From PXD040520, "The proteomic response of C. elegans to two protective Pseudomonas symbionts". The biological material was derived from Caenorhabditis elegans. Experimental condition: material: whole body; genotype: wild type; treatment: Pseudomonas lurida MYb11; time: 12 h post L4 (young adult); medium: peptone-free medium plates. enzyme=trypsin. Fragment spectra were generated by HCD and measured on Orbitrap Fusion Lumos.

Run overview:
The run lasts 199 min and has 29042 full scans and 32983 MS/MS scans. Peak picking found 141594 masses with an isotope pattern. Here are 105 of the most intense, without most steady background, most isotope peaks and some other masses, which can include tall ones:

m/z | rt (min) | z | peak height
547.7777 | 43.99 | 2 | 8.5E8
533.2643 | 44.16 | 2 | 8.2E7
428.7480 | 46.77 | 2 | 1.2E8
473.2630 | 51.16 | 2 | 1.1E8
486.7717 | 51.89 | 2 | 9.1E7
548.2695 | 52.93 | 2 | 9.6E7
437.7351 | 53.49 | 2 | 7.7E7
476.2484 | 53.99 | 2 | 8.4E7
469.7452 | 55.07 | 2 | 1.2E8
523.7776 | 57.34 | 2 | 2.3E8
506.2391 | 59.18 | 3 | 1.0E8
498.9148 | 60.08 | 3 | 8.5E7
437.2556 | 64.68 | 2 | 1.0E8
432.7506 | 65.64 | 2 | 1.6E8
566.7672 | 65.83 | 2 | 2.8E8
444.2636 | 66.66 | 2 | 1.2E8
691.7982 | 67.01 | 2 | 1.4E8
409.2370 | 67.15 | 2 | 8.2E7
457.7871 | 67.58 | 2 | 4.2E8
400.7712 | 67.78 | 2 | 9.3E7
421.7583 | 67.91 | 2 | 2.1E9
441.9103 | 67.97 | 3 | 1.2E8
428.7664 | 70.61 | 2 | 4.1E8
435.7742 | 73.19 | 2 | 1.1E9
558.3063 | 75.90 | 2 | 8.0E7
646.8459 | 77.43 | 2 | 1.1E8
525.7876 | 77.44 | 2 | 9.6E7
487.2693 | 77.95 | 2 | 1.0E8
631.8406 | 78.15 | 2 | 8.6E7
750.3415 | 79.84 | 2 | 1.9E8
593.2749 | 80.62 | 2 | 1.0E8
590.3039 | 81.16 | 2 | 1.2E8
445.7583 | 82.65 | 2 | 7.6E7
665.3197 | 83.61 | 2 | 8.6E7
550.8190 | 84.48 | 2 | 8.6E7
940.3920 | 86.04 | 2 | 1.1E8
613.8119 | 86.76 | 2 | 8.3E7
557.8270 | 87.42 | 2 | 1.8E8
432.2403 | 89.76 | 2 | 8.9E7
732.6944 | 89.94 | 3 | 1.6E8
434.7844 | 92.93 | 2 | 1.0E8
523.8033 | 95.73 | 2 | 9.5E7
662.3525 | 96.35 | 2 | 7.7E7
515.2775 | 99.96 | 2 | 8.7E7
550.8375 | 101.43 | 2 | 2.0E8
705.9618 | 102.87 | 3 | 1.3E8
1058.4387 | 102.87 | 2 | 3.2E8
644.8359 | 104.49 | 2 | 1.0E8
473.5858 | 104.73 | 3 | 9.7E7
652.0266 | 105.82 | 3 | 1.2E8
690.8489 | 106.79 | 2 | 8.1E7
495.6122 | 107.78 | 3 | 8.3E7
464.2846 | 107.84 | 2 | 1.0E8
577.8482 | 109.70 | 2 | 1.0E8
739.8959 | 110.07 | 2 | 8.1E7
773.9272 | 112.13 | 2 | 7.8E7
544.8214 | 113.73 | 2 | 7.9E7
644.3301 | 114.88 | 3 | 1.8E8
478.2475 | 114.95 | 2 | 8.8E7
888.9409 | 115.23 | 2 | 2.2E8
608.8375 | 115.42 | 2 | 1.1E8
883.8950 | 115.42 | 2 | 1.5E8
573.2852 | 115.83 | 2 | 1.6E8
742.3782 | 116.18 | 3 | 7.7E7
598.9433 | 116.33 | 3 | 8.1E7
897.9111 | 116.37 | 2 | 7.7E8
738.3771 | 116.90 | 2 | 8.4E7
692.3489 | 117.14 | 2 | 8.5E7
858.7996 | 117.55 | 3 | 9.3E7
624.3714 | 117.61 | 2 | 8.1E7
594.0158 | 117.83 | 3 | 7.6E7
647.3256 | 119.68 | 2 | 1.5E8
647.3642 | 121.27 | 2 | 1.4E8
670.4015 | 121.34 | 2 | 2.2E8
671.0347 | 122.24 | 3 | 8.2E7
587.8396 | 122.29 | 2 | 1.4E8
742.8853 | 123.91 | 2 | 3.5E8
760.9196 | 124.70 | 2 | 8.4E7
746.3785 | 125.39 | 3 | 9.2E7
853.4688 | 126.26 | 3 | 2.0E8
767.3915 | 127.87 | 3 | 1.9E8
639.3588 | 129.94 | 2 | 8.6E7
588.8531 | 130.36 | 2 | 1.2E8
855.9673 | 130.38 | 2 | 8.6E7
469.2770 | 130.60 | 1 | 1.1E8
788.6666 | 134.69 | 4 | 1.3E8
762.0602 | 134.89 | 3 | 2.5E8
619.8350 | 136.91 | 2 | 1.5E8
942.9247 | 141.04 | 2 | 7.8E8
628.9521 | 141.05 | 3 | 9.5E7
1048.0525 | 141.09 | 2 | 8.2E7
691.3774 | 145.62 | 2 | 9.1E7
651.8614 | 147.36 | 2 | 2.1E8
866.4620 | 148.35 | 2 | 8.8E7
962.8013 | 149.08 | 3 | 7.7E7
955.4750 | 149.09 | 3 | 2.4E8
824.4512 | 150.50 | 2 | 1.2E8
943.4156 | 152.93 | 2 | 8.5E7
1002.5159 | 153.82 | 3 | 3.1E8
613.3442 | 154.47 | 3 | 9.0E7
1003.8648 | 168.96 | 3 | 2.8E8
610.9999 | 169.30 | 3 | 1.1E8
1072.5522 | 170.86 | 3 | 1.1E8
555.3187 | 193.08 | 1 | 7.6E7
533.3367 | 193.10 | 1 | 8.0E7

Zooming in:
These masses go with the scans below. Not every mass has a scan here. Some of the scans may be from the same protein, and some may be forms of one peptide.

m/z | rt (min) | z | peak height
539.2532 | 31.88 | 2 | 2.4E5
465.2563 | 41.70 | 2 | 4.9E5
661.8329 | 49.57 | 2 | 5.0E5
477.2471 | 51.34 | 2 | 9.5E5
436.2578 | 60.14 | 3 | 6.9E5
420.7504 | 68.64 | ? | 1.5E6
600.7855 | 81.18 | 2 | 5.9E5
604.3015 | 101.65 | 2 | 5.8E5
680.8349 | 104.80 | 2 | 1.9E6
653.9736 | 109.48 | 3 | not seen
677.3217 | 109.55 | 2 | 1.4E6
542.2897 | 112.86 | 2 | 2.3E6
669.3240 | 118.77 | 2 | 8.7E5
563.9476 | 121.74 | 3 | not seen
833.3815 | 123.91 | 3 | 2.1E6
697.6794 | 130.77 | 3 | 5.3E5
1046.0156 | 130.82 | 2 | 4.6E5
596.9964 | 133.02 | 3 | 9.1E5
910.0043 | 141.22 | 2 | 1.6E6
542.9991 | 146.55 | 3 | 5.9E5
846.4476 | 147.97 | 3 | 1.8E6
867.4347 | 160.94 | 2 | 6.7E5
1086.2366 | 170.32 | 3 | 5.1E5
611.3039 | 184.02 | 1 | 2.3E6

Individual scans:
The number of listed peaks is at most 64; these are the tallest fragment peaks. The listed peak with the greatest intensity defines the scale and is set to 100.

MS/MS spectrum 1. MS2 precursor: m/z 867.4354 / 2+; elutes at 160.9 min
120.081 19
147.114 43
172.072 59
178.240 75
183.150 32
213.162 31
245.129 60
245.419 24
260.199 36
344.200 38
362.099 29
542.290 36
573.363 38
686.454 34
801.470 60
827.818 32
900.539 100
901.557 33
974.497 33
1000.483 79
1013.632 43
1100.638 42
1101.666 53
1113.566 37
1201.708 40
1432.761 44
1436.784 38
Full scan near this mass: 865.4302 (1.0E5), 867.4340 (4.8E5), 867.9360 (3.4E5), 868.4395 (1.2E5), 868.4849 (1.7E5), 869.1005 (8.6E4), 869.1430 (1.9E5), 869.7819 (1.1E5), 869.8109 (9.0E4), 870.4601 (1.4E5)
Ion assignments: 147.11 is y1 +K; 260.20 is y2 +L; 573.36 is y5 +AEL; 686.45 is y6 +L; 801.47 is y7 +D; 900.54 is y8 +V; 1013.63 is y9 +L; 1100.64 is y10 +S; 1201.71 is y11 +T; 172.07 is b2 +GN; 213.16 is internal LV
Sequence: GNMDDTSLVDLAELLK (confidence 99%)
Protein: Mitochondrial import inner membrane translocase subunit TIM50 (scpl-4, Q22647)

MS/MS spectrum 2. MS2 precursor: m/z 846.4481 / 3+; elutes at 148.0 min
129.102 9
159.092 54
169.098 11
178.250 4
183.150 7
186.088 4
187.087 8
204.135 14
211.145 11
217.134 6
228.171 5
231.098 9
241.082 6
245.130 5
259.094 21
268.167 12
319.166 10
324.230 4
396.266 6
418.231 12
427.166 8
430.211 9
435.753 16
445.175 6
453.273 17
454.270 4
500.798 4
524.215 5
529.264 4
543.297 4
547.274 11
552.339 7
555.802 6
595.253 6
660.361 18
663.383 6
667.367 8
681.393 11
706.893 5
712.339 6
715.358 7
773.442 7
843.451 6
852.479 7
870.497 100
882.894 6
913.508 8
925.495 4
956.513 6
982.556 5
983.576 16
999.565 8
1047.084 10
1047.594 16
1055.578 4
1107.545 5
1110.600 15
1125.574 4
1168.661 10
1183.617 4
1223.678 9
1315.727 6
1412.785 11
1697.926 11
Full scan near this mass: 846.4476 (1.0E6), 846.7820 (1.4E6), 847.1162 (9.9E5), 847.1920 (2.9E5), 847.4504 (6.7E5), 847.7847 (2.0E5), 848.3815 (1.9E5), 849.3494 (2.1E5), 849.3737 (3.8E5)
Ion assignments: 204.14 is y2 +GK; 319.17 is y3 +D; 418.23 is y4 +V; 547.27 is y5 +E; 660.36 is y6 +L; 773.44 is y7 +L; 870.50 is y8 +P; 435.75 is y8²⁺; 983.58 is y9 +L; 1168.66 is y11 +GQ; 1315.73 is y12 +F; 1412.79 is y13 +P; 706.89 is y13²⁺; 1697.93 is y16 +PST; 913.51 is y17²⁺ +K; 1047.08 is y20²⁺ +PAV; 259.09 is b2 +EE; 445.18 is b3 +W; 712.34 is b6 +PAV; 1125.57 is b10; 129.10 is y1-H2O; 529.26 is y5-H2O; 852.48 is y8-H2O; 241.08 is b2-H2O; 427.17 is b3-H2O; 524.22 is b4-H2O; 595.25 is b5-H2O; 1107.55 is b10-H2O; 231.10 is a2; 169.10 is internal PA; 183.15 is internal LP-CO; 186.09 is internal GQ; 211.15 is internal LP; 217.13 is internal PF-CO; 228.17 is internal VK; 245.13 is internal PF; 268.17 is internal PAV; 324.23 is internal LPL; 430.21 is internal PFGQ; 453.27 is internal PLLE; 543.30 is internal PFGQL; 552.34 is internal PLLEV; 667.37 is internal PLLEVD; 159.09 is immonium W; 1047.59 is y20²⁺+i
Sequence: EEWPAVKPSTPFGQLPLLEVDGK (confidence 99%)
Protein: Probable glutathione S-transferase 7 (gst-7, P91253)

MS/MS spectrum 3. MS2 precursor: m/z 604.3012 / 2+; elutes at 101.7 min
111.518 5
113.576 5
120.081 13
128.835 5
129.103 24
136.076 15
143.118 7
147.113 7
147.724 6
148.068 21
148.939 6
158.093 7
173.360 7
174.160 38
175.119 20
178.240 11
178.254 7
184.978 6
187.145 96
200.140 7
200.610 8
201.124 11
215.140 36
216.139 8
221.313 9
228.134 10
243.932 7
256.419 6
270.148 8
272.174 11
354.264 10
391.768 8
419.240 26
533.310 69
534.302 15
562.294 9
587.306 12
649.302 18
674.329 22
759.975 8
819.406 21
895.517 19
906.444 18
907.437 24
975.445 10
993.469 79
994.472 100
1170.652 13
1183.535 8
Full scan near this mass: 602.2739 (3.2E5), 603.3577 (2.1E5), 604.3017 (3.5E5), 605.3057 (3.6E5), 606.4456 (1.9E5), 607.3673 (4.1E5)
Ion assignments: 175.12 is y1 +R; 272.17 is y2 +P; 419.24 is y3 +F; 649.30 is y5 +DD; 819.41 is y7 +GL; 906.44 is y8 +S; 993.47 is y9 +S; 215.14 is b2 +TL; 674.33 is b7; 158.09 is y1-NH3; 975.45 is y9-H2O; 187.15 is a2; 201.12 is internal LS; 120.08 is immonium F
Sequence: TLSSGLDDFPR (confidence 99%)
Protein: Mannosyl-oligosaccharide glucosidase (mogs-1, Q19426)

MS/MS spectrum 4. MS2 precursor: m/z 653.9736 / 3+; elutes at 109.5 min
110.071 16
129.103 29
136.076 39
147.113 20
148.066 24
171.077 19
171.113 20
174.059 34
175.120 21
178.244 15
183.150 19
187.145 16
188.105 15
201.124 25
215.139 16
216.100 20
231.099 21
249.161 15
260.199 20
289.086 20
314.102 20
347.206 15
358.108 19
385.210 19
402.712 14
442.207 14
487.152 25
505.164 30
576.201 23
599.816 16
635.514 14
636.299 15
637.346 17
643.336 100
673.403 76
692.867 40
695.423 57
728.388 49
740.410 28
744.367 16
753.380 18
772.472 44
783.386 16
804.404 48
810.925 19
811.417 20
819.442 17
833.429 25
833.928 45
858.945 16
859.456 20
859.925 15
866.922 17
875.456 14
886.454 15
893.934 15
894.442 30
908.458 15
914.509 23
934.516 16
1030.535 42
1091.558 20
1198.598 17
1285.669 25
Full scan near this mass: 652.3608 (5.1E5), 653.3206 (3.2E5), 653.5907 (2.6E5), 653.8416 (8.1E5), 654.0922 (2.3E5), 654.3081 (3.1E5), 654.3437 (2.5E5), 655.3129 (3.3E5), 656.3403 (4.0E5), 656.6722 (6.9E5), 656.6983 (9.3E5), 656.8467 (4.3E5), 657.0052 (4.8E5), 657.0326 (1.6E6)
Ion assignments: 175.12 is y1 +R; 347.21 is y3 +AT; 673.40 is y7; 772.47 is y8 +V; 599.82 is y12²⁺; 1285.67 is y13 +S; 643.34 is y13²⁺; 692.87 is y14²⁺ +V; 728.39 is y15²⁺ +A; 893.93 is y18²⁺ +DSE; 174.06 is b1 +[+42.0106]-M; 289.09 is b2 +D; 505.16 is b4 +SE; 576.20 is b5 +A; 358.11 is b3-H2O; 487.15 is b4-H2O; 110.07 is immonium H; 894.44 is y18²⁺+i
Sequence: [+42.0106]-MDSEAVSSDSHVAAAIATR (confidence 99%)
Protein: Leucine carboxyl methyltransferase 1 (lcmt-1, P46554)

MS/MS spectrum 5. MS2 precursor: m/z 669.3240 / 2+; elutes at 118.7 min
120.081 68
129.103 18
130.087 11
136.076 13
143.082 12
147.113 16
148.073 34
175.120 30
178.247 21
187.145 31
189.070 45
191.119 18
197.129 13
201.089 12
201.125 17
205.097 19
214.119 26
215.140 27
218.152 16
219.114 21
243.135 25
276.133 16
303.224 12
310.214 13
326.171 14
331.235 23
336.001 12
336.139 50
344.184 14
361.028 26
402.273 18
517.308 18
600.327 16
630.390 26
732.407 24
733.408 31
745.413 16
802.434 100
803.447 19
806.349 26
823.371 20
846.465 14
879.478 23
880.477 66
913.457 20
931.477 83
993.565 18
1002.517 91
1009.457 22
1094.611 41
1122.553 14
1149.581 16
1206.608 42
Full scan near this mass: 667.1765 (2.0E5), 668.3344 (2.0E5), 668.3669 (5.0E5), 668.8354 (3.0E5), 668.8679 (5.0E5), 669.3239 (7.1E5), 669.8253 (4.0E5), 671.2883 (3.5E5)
Ion assignments: 147.11 is y1 +K; 218.15 is y2 +A; 331.24 is y3 +L; 402.27 is y4 +A; 630.39 is y6 +LD; 745.41 is y7 +D; 802.43 is y8 +G; 931.48 is y9 +E; 1002.52 is y10 +A; 1149.58 is y11 +F; 1206.61 is y12 +G; 189.07 is b2 +MG; 336.14 is b3 +F; 129.10 is y1-H2O; 130.09 is y1-NH3; 201.13 is y2-NH3; 191.12 is internal FA-CO; 201.09 is internal AE; 205.10 is internal GF; 219.11 is internal FA; 276.13 is internal GFA; 120.08 is immonium F
Sequence: MGFAEGDLDALAK (confidence 99%)
Protein: Probable glutathione S-transferase 7 (gst-7, P91253)
Likely also present: LETLFNTLQTR, charge 2, m/z 668.37; its peaks: 175.12 is y1; 243.14 is b2; 344.18 is b3; 517.31 is y4; 732.41 is y6; 879.48 is y7

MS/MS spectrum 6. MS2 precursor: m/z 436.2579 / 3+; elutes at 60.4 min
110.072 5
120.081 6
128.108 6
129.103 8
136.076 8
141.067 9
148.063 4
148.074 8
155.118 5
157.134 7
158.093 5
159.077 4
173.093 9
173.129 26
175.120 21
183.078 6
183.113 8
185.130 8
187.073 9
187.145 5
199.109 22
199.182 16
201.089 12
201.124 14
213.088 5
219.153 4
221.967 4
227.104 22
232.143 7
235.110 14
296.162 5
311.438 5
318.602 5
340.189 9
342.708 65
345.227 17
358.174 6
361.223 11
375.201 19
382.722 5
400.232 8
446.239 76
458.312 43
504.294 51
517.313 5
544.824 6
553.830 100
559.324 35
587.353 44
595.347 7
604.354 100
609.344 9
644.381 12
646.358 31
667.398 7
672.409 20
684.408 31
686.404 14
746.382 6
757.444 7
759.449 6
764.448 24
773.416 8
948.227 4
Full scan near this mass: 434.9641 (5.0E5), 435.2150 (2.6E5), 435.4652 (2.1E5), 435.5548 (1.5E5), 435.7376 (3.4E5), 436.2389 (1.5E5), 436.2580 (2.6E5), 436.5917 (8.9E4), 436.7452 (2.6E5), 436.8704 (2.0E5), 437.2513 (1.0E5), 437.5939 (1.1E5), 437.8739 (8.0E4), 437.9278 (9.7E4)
Ion assignments: 175.12 is y1 +R; 400.23 is y4 +AGP; 667.40 is y7 +LGP; 764.45 is y8 +P; 382.72 is y8²⁺; 504.29 is y10²⁺ +SR; 553.83 is y11²⁺ +V; 604.35 is y12²⁺ +T; 201.12 is b2 +VT; 158.09 is y1-NH3; 544.82 is y11-H2O²⁺; 595.35 is y12-H2O²⁺; 183.11 is b2-H2O; 173.13 is a2
Sequence: VTVSRPLGPAGPR (confidence 99%)
Protein: DOMON domain-containing protein Y73F4A.1 (Y73F4A.1, Q9XWC2)
Likely also present: EALLAAER, charge 2, m/z 436.75; its peaks: 201.09 is b2; 375.20 is y3; 446.24 is y4; 559.32 is y5; 672.41 is y6

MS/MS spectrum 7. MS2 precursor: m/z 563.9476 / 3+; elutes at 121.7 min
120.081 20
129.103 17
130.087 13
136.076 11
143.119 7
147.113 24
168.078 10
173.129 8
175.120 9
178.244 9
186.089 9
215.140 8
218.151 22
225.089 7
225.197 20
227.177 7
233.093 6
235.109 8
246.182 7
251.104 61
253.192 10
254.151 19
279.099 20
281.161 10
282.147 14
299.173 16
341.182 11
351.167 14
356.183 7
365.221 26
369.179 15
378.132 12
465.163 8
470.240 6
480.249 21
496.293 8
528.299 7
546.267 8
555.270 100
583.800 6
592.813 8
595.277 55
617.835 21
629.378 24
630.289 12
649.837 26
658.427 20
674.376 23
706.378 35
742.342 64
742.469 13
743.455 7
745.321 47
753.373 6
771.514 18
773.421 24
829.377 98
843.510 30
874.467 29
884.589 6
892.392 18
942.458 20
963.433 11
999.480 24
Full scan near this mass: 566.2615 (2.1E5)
Ion assignments: 147.11 is y1 +K; 246.18 is y2 +V; 528.30 is y8²⁺; 592.81 is y9²⁺ +E; 649.84 is y10²⁺ +N; 706.38 is y11²⁺ +L; 279.10 is b2 +DY; 129.10 is y1-H2O; 130.09 is y1-NH3; 470.24 is y7-NH3²⁺; 496.29 is y8-CH4SO²⁺; 583.80 is y9-H2O²⁺; 617.84 is y10-CH4SO²⁺; 674.38 is y11-CH4SO²⁺; 251.10 is a2; 120.08 is immonium F; 136.08 is immonium Y
Sequence: DYLNEVRPYFM[+15.9949]VK (confidence 99%)
Protein: Probable glutathione S-transferase 7 (gst-7, P91253)

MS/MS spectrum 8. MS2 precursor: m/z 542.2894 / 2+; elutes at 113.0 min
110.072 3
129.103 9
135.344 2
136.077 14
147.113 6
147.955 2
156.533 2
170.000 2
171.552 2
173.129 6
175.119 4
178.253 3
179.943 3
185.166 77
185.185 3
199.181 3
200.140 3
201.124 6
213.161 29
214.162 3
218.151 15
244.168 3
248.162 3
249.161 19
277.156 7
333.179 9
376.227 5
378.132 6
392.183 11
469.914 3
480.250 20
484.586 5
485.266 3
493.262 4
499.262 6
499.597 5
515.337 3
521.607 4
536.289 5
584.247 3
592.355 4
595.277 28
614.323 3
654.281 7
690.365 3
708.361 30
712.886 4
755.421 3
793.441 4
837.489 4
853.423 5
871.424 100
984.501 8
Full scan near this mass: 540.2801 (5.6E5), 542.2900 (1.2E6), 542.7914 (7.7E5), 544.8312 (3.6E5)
Ion assignments: 147.11 is y1 +K; 218.15 is y2 +A; 333.18 is y3 +D; 480.25 is y4 +F; 595.28 is y5 +D; 708.36 is y6 +I; 871.42 is y7 +Y; 984.50 is y8 +I; 213.16 is b2 +VI; 376.23 is b3 +Y; 129.10 is y1-H2O; 200.14 is y2-H2O; 201.12 is y2-NH3; 185.17 is a2; 249.16 is internal IY-CO; 277.16 is internal IY; 378.13 is internal DFD; 392.18 is internal YID; 136.08 is immonium Y; 214.16 is b2+i
Sequence: VIYIDFDAK (confidence 99%)
Protein: Mitochondrial import inner membrane translocase subunit TIM50 (scpl-4, Q22647)

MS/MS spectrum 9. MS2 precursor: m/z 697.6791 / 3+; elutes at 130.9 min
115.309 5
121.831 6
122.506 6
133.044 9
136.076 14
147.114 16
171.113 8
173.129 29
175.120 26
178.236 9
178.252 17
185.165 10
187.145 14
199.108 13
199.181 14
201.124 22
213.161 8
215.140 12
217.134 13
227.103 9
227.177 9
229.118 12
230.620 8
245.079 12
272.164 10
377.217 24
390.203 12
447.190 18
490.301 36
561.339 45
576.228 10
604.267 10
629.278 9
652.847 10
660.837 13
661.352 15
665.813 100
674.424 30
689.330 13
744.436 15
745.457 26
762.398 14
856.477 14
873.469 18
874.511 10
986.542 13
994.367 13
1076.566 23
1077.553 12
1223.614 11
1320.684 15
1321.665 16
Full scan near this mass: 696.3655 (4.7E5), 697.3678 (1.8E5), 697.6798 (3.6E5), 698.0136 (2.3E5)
Ion assignments: 175.12 is y1 +R; 377.22 is y3 +TT; 490.30 is y4 +I; 561.34 is y5 +A; 674.42 is y6 +L; 745.46 is y7 +A; 874.51 is y8 +E; 1076.57 is y10 +SD; 1320.68 is y12 +PF; 201.12 is b2 +SL; 272.16 is b3 +A; 173.13 is a2; 447.19 is internal PFSD
Sequence: SLASDEPAPFSDEALAITTR (confidence 99%)
Protein: Putative choline-phosphate cytidylyltransferase (pcyt-1, P49583)

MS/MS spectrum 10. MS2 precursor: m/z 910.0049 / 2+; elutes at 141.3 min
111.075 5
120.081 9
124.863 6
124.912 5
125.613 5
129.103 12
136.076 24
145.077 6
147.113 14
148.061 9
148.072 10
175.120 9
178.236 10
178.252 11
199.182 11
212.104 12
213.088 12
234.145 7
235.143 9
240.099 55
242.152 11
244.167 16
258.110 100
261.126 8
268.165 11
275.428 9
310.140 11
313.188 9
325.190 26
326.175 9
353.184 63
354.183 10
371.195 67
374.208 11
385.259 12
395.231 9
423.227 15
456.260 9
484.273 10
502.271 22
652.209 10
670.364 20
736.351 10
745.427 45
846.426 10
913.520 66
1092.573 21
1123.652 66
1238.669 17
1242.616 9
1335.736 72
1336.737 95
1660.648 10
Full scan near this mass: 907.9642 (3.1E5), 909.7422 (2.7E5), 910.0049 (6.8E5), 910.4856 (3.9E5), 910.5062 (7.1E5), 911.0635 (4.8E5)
Ion assignments: 147.11 is y1 +K; 244.17 is y2 +P; 745.43 is y6; 913.52 is y8 +PA; 1123.65 is y10 +PL; 1238.67 is y11 +D; 1335.74 is y12 +P; 258.11 is b2 +EQ; 371.20 is b3 +L; 484.27 is b4 +L; 129.10 is y1-H2O; 240.10 is b2-H2O; 353.18 is b3-H2O; 213.09 is internal PD; 242.15 is internal QL; 261.13 is internal PY; 310.14 is internal PDP; 326.18 is internal LPD; 374.21 is internal PYL; 423.23 is internal LPDP; 502.27 is internal PYLQ; 136.08 is immonium Y; 1336.74 is y12+i
Sequence: EQLLPDPLPAPYLQPK (confidence 99%)
Protein: Mitochondrial import inner membrane translocase subunit TIM50 (scpl-4, Q22647)

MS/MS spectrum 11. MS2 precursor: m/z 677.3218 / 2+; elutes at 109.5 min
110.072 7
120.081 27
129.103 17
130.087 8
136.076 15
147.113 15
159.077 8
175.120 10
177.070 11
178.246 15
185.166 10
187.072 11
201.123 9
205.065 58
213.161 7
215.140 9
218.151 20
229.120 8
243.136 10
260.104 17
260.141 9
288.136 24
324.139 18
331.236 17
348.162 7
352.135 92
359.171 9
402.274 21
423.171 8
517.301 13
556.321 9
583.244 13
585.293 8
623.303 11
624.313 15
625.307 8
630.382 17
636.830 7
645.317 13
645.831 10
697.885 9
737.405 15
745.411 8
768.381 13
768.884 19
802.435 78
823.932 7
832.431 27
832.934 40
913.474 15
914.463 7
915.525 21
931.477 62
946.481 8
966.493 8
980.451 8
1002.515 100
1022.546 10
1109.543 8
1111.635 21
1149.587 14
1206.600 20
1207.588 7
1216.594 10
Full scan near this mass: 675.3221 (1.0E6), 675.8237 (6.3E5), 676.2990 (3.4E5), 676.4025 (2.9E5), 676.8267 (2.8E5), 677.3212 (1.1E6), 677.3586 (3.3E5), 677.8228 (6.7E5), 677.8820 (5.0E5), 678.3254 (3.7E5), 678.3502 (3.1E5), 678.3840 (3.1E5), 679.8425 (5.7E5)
Against scan 5, the neutral mass is about 16.00 Da heavier. The peaks in common include that scan's y4, y6, y7, y8, y9, y10, y11 and y12. Shifted by that mass: scan 5's b2 to 205.07, b3 to 352.14.
Ion assignments: 147.11 is y1 +K; 218.15 is y2 +A; 331.24 is y3 +L; 402.27 is y4 +A; 517.30 is y5 +D; 630.38 is y6 +L; 745.41 is y7 +D; 802.44 is y8 +G; 931.48 is y9 +E; 1002.52 is y10 +A; 1149.59 is y11 +F; 1206.60 is y12 +G; 205.07 is b2 +M[+15.9949]G; 352.14 is b3 +F; 423.17 is b4 +A; 129.10 is y1-H2O; 130.09 is y1-NH3; 201.12 is y2-NH3; 913.47 is y9-H2O; 288.14 is b3-CH4SO; 359.17 is b4-CH4SO; 177.07 is a2; 324.14 is a3; 159.08 is internal EG-CO; 187.07 is internal EG; 229.12 is internal DL; 120.08 is immonium F
Sequence: M[+15.9949]GFAEGDLDALAK (confidence 99%)
Protein: Probable glutathione S-transferase 7 (gst-7, P91253)

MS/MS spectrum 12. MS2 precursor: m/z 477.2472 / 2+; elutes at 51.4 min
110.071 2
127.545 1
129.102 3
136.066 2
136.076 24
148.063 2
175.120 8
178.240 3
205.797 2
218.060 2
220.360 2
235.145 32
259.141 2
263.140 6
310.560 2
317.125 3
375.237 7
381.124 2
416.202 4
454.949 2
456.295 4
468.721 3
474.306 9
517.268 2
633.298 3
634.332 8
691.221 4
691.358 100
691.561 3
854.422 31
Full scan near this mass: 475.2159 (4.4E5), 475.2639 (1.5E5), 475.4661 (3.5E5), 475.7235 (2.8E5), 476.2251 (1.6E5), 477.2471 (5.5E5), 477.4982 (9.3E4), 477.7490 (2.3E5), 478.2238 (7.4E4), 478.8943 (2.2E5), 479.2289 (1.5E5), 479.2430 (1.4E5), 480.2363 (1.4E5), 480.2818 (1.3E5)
Ion assignments: 175.12 is y1 +R; 375.24 is y3 +VT; 474.31 is y4 +V; 634.33 is y5 +C[+57.0215]; 691.36 is y6 +G; 854.42 is y7 +Y; 263.14 is b2 +VY; 259.14 is y2-NH3; 456.30 is y4-H2O; 235.15 is a2; 218.06 is internal GC[+57.0215]; 381.12 is internal YGC[+57.0215]; 136.08 is immonium Y
Sequence: VYGC[+57.0215]VVTR (confidence 99%)
Protein: Saccharopine dehydrogenase (aass-1, U4PFH6)

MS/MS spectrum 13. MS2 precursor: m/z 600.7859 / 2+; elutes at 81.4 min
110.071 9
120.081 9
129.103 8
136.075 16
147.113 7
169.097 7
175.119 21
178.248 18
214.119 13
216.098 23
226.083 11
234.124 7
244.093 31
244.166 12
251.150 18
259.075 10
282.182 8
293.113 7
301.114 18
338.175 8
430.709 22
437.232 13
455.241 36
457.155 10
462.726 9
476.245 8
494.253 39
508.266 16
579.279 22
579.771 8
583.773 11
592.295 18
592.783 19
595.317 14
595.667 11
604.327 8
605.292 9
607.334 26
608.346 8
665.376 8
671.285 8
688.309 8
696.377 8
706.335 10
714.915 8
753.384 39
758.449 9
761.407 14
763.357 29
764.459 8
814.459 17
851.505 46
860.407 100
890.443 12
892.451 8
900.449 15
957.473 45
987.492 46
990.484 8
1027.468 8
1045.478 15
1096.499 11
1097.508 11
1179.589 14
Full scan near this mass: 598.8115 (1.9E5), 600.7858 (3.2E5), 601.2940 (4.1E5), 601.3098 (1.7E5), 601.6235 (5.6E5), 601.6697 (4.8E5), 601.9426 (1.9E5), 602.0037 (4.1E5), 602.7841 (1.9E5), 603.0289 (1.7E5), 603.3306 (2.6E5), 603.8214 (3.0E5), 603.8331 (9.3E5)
Ion assignments: 175.12 is y1 +R; 595.32 is y5; 696.38 is y6 +T; 753.38 is y7 +G; 900.45 is y8 +F; 957.47 is y9 +G; 244.09 is b2 +NE; 301.11 is b3 +G; 226.08 is b2-H2O; 216.10 is a2; 120.08 is immonium F; 136.08 is immonium Y
Sequence: NEGFGTSGLYR (confidence 99%)
Protein: Mitochondrial 2-oxodicarboxylate carrier (slc-25a21, O62347)

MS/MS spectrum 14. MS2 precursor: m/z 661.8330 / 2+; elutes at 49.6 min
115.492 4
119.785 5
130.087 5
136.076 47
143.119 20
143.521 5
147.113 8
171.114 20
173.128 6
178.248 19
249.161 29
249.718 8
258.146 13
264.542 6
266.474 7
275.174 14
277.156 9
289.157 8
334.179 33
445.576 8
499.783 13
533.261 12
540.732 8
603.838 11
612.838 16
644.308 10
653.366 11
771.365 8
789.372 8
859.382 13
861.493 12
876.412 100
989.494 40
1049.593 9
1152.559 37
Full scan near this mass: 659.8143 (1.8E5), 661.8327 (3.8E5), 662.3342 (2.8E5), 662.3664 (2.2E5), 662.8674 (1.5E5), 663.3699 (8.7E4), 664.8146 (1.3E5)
Ion assignments: 147.11 is y1 +K; 275.17 is y2 +Q; 533.26 is y4 +EE; 789.37 is y6 +QQ; 876.41 is y7 +S; 989.49 is y8 +L; 1152.56 is y9 +Y; 171.11 is b2 +AV; 334.18 is b3 +Y; 130.09 is y1-NH3; 258.15 is y2-NH3; 771.37 is y6-H2O; 859.38 is y7-NH3; 143.12 is a2; 249.16 is internal YL-CO; 277.16 is internal YL; 136.08 is immonium Y
Sequence: AVYLSQQEEQK (confidence 99%)
Protein: Mitochondrial import inner membrane translocase subunit TIM50 (scpl-4, Q22647)

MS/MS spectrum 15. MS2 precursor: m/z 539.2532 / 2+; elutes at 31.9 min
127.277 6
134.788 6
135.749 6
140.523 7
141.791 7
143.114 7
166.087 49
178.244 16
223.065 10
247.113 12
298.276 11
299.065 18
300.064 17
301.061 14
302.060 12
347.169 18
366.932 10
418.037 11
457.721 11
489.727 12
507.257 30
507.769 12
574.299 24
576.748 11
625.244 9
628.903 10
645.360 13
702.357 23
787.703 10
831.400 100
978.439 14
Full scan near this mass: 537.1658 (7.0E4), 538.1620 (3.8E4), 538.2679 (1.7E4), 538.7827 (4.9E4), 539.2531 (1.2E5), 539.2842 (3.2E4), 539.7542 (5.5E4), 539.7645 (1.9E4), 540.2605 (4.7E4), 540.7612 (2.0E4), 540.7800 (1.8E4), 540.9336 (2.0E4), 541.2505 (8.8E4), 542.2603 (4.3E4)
Ion assignments: 347.17 is y3 +GDR; 574.30 is y5 +NL; 702.36 is y6 +Q; 831.40 is y7 +E; 978.44 is y8 +M[+15.9949]; 489.73 is y8²⁺; 247.11 is b2 +VM[+15.9949]; 457.72 is y8-CH4SO²⁺; 507.26 is prec-CH4SO²⁺
Sequence: VM[+15.9949]EQNLGDR (confidence 99%)
Protein: Leucine carboxyl methyltransferase 1 (lcmt-1, P46554)

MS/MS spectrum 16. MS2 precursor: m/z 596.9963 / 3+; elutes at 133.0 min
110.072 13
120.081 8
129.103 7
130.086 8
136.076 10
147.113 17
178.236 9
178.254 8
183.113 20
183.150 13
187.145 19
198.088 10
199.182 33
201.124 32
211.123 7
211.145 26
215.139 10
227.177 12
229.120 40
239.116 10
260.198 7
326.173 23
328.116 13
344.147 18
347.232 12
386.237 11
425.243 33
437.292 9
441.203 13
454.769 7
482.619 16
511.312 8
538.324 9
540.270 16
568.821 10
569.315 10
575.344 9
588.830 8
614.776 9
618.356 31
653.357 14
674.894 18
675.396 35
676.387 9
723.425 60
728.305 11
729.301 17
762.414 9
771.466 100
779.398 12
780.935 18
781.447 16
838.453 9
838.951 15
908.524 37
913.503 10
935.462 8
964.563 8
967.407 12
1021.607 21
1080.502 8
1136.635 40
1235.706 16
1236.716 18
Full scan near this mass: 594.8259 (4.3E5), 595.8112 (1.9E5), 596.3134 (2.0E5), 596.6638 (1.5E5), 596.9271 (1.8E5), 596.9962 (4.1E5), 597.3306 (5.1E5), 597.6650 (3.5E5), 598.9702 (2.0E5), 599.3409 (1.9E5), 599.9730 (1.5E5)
Ion assignments: 147.11 is y1 +K; 260.20 is y2 +L; 347.23 is y3 +S; 575.34 is y5 +VE; 771.47 is y7 +PV; 386.24 is y7²⁺; 908.52 is y8 +H; 454.77 is y8²⁺; 1021.61 is y9 +I; 511.31 is y9²⁺; 1136.64 is y10 +D; 568.82 is y10²⁺; 1235.71 is y11 +V; 618.36 is y11²⁺; 674.89 is y12²⁺ +L; 723.43 is y13²⁺ +P; 482.62 is y13³⁺; 780.94 is y14²⁺ +D; 838.45 is y15²⁺ +D; 229.12 is b2 +LD; 344.15 is b3 +D; 441.20 is b4 +P; 653.36 is b6 +LV; 129.10 is y1-H2O; 130.09 is y1-NH3; 201.12 is a2; 183.15 is internal PL-CO; 211.15 is internal PL; 326.17 is internal DPL; 328.12 is internal DDP; 425.24 is internal DPLV; 538.32 is internal PLVDI; 110.07 is immonium H; 838.95 is y15²⁺+i; 1236.72 is y11+i
Sequence: LDDPLVDIHPVVESLK (confidence 99%)
Protein: Sas10 C-terminal domain-containing protein (CELE_T01B7.5, Q22046)

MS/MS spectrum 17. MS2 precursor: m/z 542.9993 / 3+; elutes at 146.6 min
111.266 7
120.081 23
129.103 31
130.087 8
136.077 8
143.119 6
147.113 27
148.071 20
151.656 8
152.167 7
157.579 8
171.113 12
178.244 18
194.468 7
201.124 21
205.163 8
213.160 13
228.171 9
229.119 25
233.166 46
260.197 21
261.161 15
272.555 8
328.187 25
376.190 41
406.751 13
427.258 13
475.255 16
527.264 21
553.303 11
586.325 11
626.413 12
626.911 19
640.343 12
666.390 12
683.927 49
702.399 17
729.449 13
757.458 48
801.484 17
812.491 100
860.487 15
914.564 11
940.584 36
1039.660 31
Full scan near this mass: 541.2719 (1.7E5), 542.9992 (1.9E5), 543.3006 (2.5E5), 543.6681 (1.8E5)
Ion assignments: 147.11 is y1 +K; 260.20 is y2 +I; 812.49 is y7; 406.75 is y7²⁺; 940.58 is y8 +K; 1039.66 is y9 +V; 626.41 is y11²⁺ +LV; 683.93 is y12²⁺ +D; 757.46 is y13²⁺ +F; 261.16 is b2 +IF; 376.19 is b3 +D; 129.10 is y1-H2O; 130.09 is y1-NH3; 233.17 is a2; 201.12 is internal DL-CO; 213.16 is internal LV; 228.17 is internal VK; 229.12 is internal DL; 328.19 is internal DLV; 427.26 is internal DLVV; 475.26 is internal FDLV; 553.30 is internal PLENV; 666.39 is internal PLENVI; 120.08 is immonium F
Sequence: IFDLVVKPLENVIK (confidence 99%)
Protein: Sas10 C-terminal domain-containing protein (CELE_T01B7.5, Q22046)

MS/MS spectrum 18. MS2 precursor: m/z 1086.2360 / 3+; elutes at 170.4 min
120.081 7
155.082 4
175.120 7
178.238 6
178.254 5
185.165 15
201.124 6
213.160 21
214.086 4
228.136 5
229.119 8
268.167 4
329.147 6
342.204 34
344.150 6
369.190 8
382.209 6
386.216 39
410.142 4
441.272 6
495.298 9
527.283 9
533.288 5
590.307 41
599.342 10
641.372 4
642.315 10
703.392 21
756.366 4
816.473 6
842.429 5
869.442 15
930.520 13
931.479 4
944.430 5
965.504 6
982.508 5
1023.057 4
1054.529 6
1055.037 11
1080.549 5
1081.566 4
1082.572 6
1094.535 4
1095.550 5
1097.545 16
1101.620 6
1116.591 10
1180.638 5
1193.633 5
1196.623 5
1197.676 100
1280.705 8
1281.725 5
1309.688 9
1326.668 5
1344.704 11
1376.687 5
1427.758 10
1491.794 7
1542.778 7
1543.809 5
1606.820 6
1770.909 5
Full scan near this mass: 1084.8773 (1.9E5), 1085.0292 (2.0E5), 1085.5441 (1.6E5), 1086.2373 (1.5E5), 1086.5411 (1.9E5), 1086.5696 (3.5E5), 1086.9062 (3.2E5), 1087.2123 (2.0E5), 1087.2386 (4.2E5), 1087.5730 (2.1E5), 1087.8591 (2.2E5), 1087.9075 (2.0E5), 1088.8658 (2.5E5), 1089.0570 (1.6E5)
Ion assignments: 175.12 is y1 +R; 386.22 is y3 +PN; 533.29 is y4 +F; 590.31 is y5 +G; 703.39 is y6 +I; 816.47 is y7 +L; 930.52 is y8 +N; 1197.68 is y11 +PGL; 599.34 is y11²⁺; 1344.70 is y12 +M[+15.9949]; 1491.79 is y13 +F; 1606.82 is y14 +D; 213.16 is b2 +IV; 342.20 is b3 +E; 441.27 is b4 +V; 1082.57 is b11; 1196.62 is b12 +N; 369.19 is y3-NH3; 965.50 is y17-H2O²⁺; 185.17 is a2; 155.08 is internal PG; 201.12 is internal VE-CO; 228.14 is internal NL; 229.12 is internal VE; 268.17 is internal PGL; 329.15 is internal VDN; 382.21 is internal PGLN; 410.14 is internal DFM[+15.9949]; 495.30 is internal PGLNL; 527.28 is internal PSGSVV; 120.08 is immonium F
Sequence: IVEVPSGSVVDNLIDIDFM[+15.9949]PGLNLIGFPNR (confidence 99%)
Protein: Saccharopine dehydrogenase (aass-1, U4PFH6)

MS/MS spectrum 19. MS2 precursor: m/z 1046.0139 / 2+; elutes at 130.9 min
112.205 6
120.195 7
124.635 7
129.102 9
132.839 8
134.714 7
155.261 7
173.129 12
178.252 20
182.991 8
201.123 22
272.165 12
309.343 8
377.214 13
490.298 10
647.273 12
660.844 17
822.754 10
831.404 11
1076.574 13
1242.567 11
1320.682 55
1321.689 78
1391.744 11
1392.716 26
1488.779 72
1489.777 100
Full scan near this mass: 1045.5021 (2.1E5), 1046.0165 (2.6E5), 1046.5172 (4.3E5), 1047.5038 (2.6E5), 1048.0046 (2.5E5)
Same neutral mass as scan 9, at another charge and at about the same time. Shared peaks include scan 9's b2, b3, y3, y4, y10 and y12.
Ion assignments: 377.21 is y3 +TTR; 490.30 is y4 +I; 1076.57 is y10; 1320.68 is y12 +PF; 660.84 is y12²⁺; 1391.74 is y13 +A; 1488.78 is y14 +P; 201.12 is b2 +SL; 272.17 is b3 +A; 173.13 is a2; 647.27 is internal PFSDEA; 1321.69 is y12+i; 1489.78 is y14+i
Sequence: SLASDEPAPFSDEALAITTR (confidence 90%)
Protein: Putative choline-phosphate cytidylyltransferase (pcyt-1, P49583)

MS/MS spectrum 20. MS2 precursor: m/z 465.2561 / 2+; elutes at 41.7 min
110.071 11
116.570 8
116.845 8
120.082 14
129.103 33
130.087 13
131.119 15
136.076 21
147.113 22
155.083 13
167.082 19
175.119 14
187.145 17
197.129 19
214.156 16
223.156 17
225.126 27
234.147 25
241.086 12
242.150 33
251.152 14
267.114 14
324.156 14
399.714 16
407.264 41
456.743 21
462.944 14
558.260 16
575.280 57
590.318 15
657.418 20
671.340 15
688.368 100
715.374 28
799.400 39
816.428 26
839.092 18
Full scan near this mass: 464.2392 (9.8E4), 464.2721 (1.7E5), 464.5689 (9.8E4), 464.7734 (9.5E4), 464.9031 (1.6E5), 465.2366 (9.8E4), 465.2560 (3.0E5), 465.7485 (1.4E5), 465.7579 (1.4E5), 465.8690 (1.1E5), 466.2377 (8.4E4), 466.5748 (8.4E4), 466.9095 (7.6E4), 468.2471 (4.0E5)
Ion assignments: 147.11 is y1 +K; 575.28 is y5; 688.37 is y6 +L; 816.43 is y7 +Q; 242.15 is b2 +LQ; 129.10 is y1-H2O; 130.09 is y1-NH3; 671.34 is y6-NH3; 799.40 is y7-NH3; 399.71 is y7-H2O²⁺; 225.13 is b2-NH3; 214.16 is a2; 456.74 is prec-NH3²⁺
Sequence: LQLGQQDK (confidence 80%)
Protein: Mitochondrial 2-oxodicarboxylate carrier (slc-25a21, O62347), if the peptide is right

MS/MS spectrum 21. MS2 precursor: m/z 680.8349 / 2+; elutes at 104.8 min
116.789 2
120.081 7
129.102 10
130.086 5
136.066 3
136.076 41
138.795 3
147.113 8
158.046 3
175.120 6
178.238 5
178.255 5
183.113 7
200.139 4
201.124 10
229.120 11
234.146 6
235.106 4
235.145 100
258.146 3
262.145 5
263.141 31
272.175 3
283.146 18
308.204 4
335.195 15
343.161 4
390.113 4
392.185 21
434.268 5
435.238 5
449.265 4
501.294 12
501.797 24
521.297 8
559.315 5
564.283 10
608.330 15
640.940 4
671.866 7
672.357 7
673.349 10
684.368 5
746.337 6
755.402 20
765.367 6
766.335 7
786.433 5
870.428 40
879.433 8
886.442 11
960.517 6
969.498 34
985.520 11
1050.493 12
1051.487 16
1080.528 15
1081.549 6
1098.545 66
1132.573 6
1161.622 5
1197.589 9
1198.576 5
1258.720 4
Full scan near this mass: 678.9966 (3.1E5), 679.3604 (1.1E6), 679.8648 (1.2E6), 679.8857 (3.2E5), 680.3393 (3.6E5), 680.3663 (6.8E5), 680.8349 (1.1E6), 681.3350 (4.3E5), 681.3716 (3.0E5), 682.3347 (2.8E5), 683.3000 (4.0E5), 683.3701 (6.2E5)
Ion assignments: 147.11 is y1 +K; 234.15 is y2 +S; 335.20 is y3 +T; 434.27 is y4 +V; 521.30 is y5 +S; 608.33 is y6 +S; 755.40 is y7 +F; 870.43 is y8 +D; 969.50 is y9 +V; 1098.55 is y10 +E; 263.14 is b2 +YV; 392.19 is b3 +E; 129.10 is y1-H2O; 130.09 is y1-NH3; 1080.53 is y10-H2O; 235.15 is a2; 183.11 is internal VT-H2O; 201.12 is internal VT; 229.12 is internal VE; 120.08 is immonium F; 136.08 is immonium Y
Sequence: YVEVDFSSVTSK (confidence 99%)
Protein: Leucine carboxyl methyltransferase 1 (lcmt-1, P46554)

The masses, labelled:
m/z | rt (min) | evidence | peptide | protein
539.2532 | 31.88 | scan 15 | VM[+15.9949]EQNLGDR | lcmt-1
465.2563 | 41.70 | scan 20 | LQLGQQDK (uncertain) | slc-25a21, if the peptide is right
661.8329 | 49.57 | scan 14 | AVYLSQQEEQK | scpl-4
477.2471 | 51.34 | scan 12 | VYGC[+57.0215]VVTR | aass-1
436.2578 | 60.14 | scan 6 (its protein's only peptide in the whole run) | VTVSRPLGPAGPR | Y73F4A.1 (rests on one peptide)
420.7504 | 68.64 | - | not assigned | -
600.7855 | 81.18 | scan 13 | NEGFGTSGLYR | slc-25a21
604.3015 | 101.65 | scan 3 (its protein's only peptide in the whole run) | TLSSGLDDFPR | mogs-1 (rests on one peptide)
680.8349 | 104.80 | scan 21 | YVEVDFSSVTSK | lcmt-1
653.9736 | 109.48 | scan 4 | [+42.0106]-MDSEAVSSDSHVAAAIATR | lcmt-1
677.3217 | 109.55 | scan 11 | M[+15.9949]GFAEGDLDALAK | gst-7
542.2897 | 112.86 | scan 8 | VIYIDFDAK | scpl-4
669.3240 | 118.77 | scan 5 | MGFAEGDLDALAK | gst-7
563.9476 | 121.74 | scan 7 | DYLNEVRPYFM[+15.9949]VK | gst-7
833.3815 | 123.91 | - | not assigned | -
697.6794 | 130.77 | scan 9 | SLASDEPAPFSDEALAITTR | pcyt-1
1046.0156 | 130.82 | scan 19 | SLASDEPAPFSDEALAITTR | pcyt-1
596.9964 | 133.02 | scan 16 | LDDPLVDIHPVVESLK | Sas10 C-terminal domain-containing protein (Q22046)
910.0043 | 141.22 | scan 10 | EQLLPDPLPAPYLQPK | scpl-4
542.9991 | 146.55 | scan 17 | IFDLVVKPLENVIK | Sas10 C-terminal domain-containing protein (Q22046)
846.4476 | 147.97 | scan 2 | EEWPAVKPSTPFGQLPLLEVDGK | gst-7
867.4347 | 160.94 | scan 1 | GNMDDTSLVDLAELLK | scpl-4
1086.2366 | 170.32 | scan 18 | IVEVPSGSVVDNLIDIDFM[+15.9949]PGLNLIGFPNR | aass-1
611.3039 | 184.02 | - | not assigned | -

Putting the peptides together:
- Scans 1, 8, 10 and 14: 4 peptides of Mitochondrial import inner membrane translocase subunit TIM50 (scpl-4, Q22647). These scans cover residues 232-247, 345-353, 370-385 and 416-426 of its 452 residues.
- Scans 2, 5, 7 and 11: 3 peptides of Probable glutathione S-transferase 7 (gst-7, P91253). These scans cover residues 37-59 and 97-122 of its 206 residues.
- Scans 4, 15 and 21: 3 peptides of Leucine carboxyl methyltransferase 1 (lcmt-1, P46554). These scans cover residues 1-19, 127-138 and 250-258 of its 333 residues.
- Scans 12 and 18: 2 peptides of Saccharopine dehydrogenase (aass-1, U4PFH6). These scans cover residues 266-273 and 701-730 of its 952 residues.
- Scans 16 and 17: 2 peptides of Sas10 C-terminal domain-containing protein (CELE_T01B7.5, Q22046). These scans cover residues 183-196 and 237-252 of its 407 residues.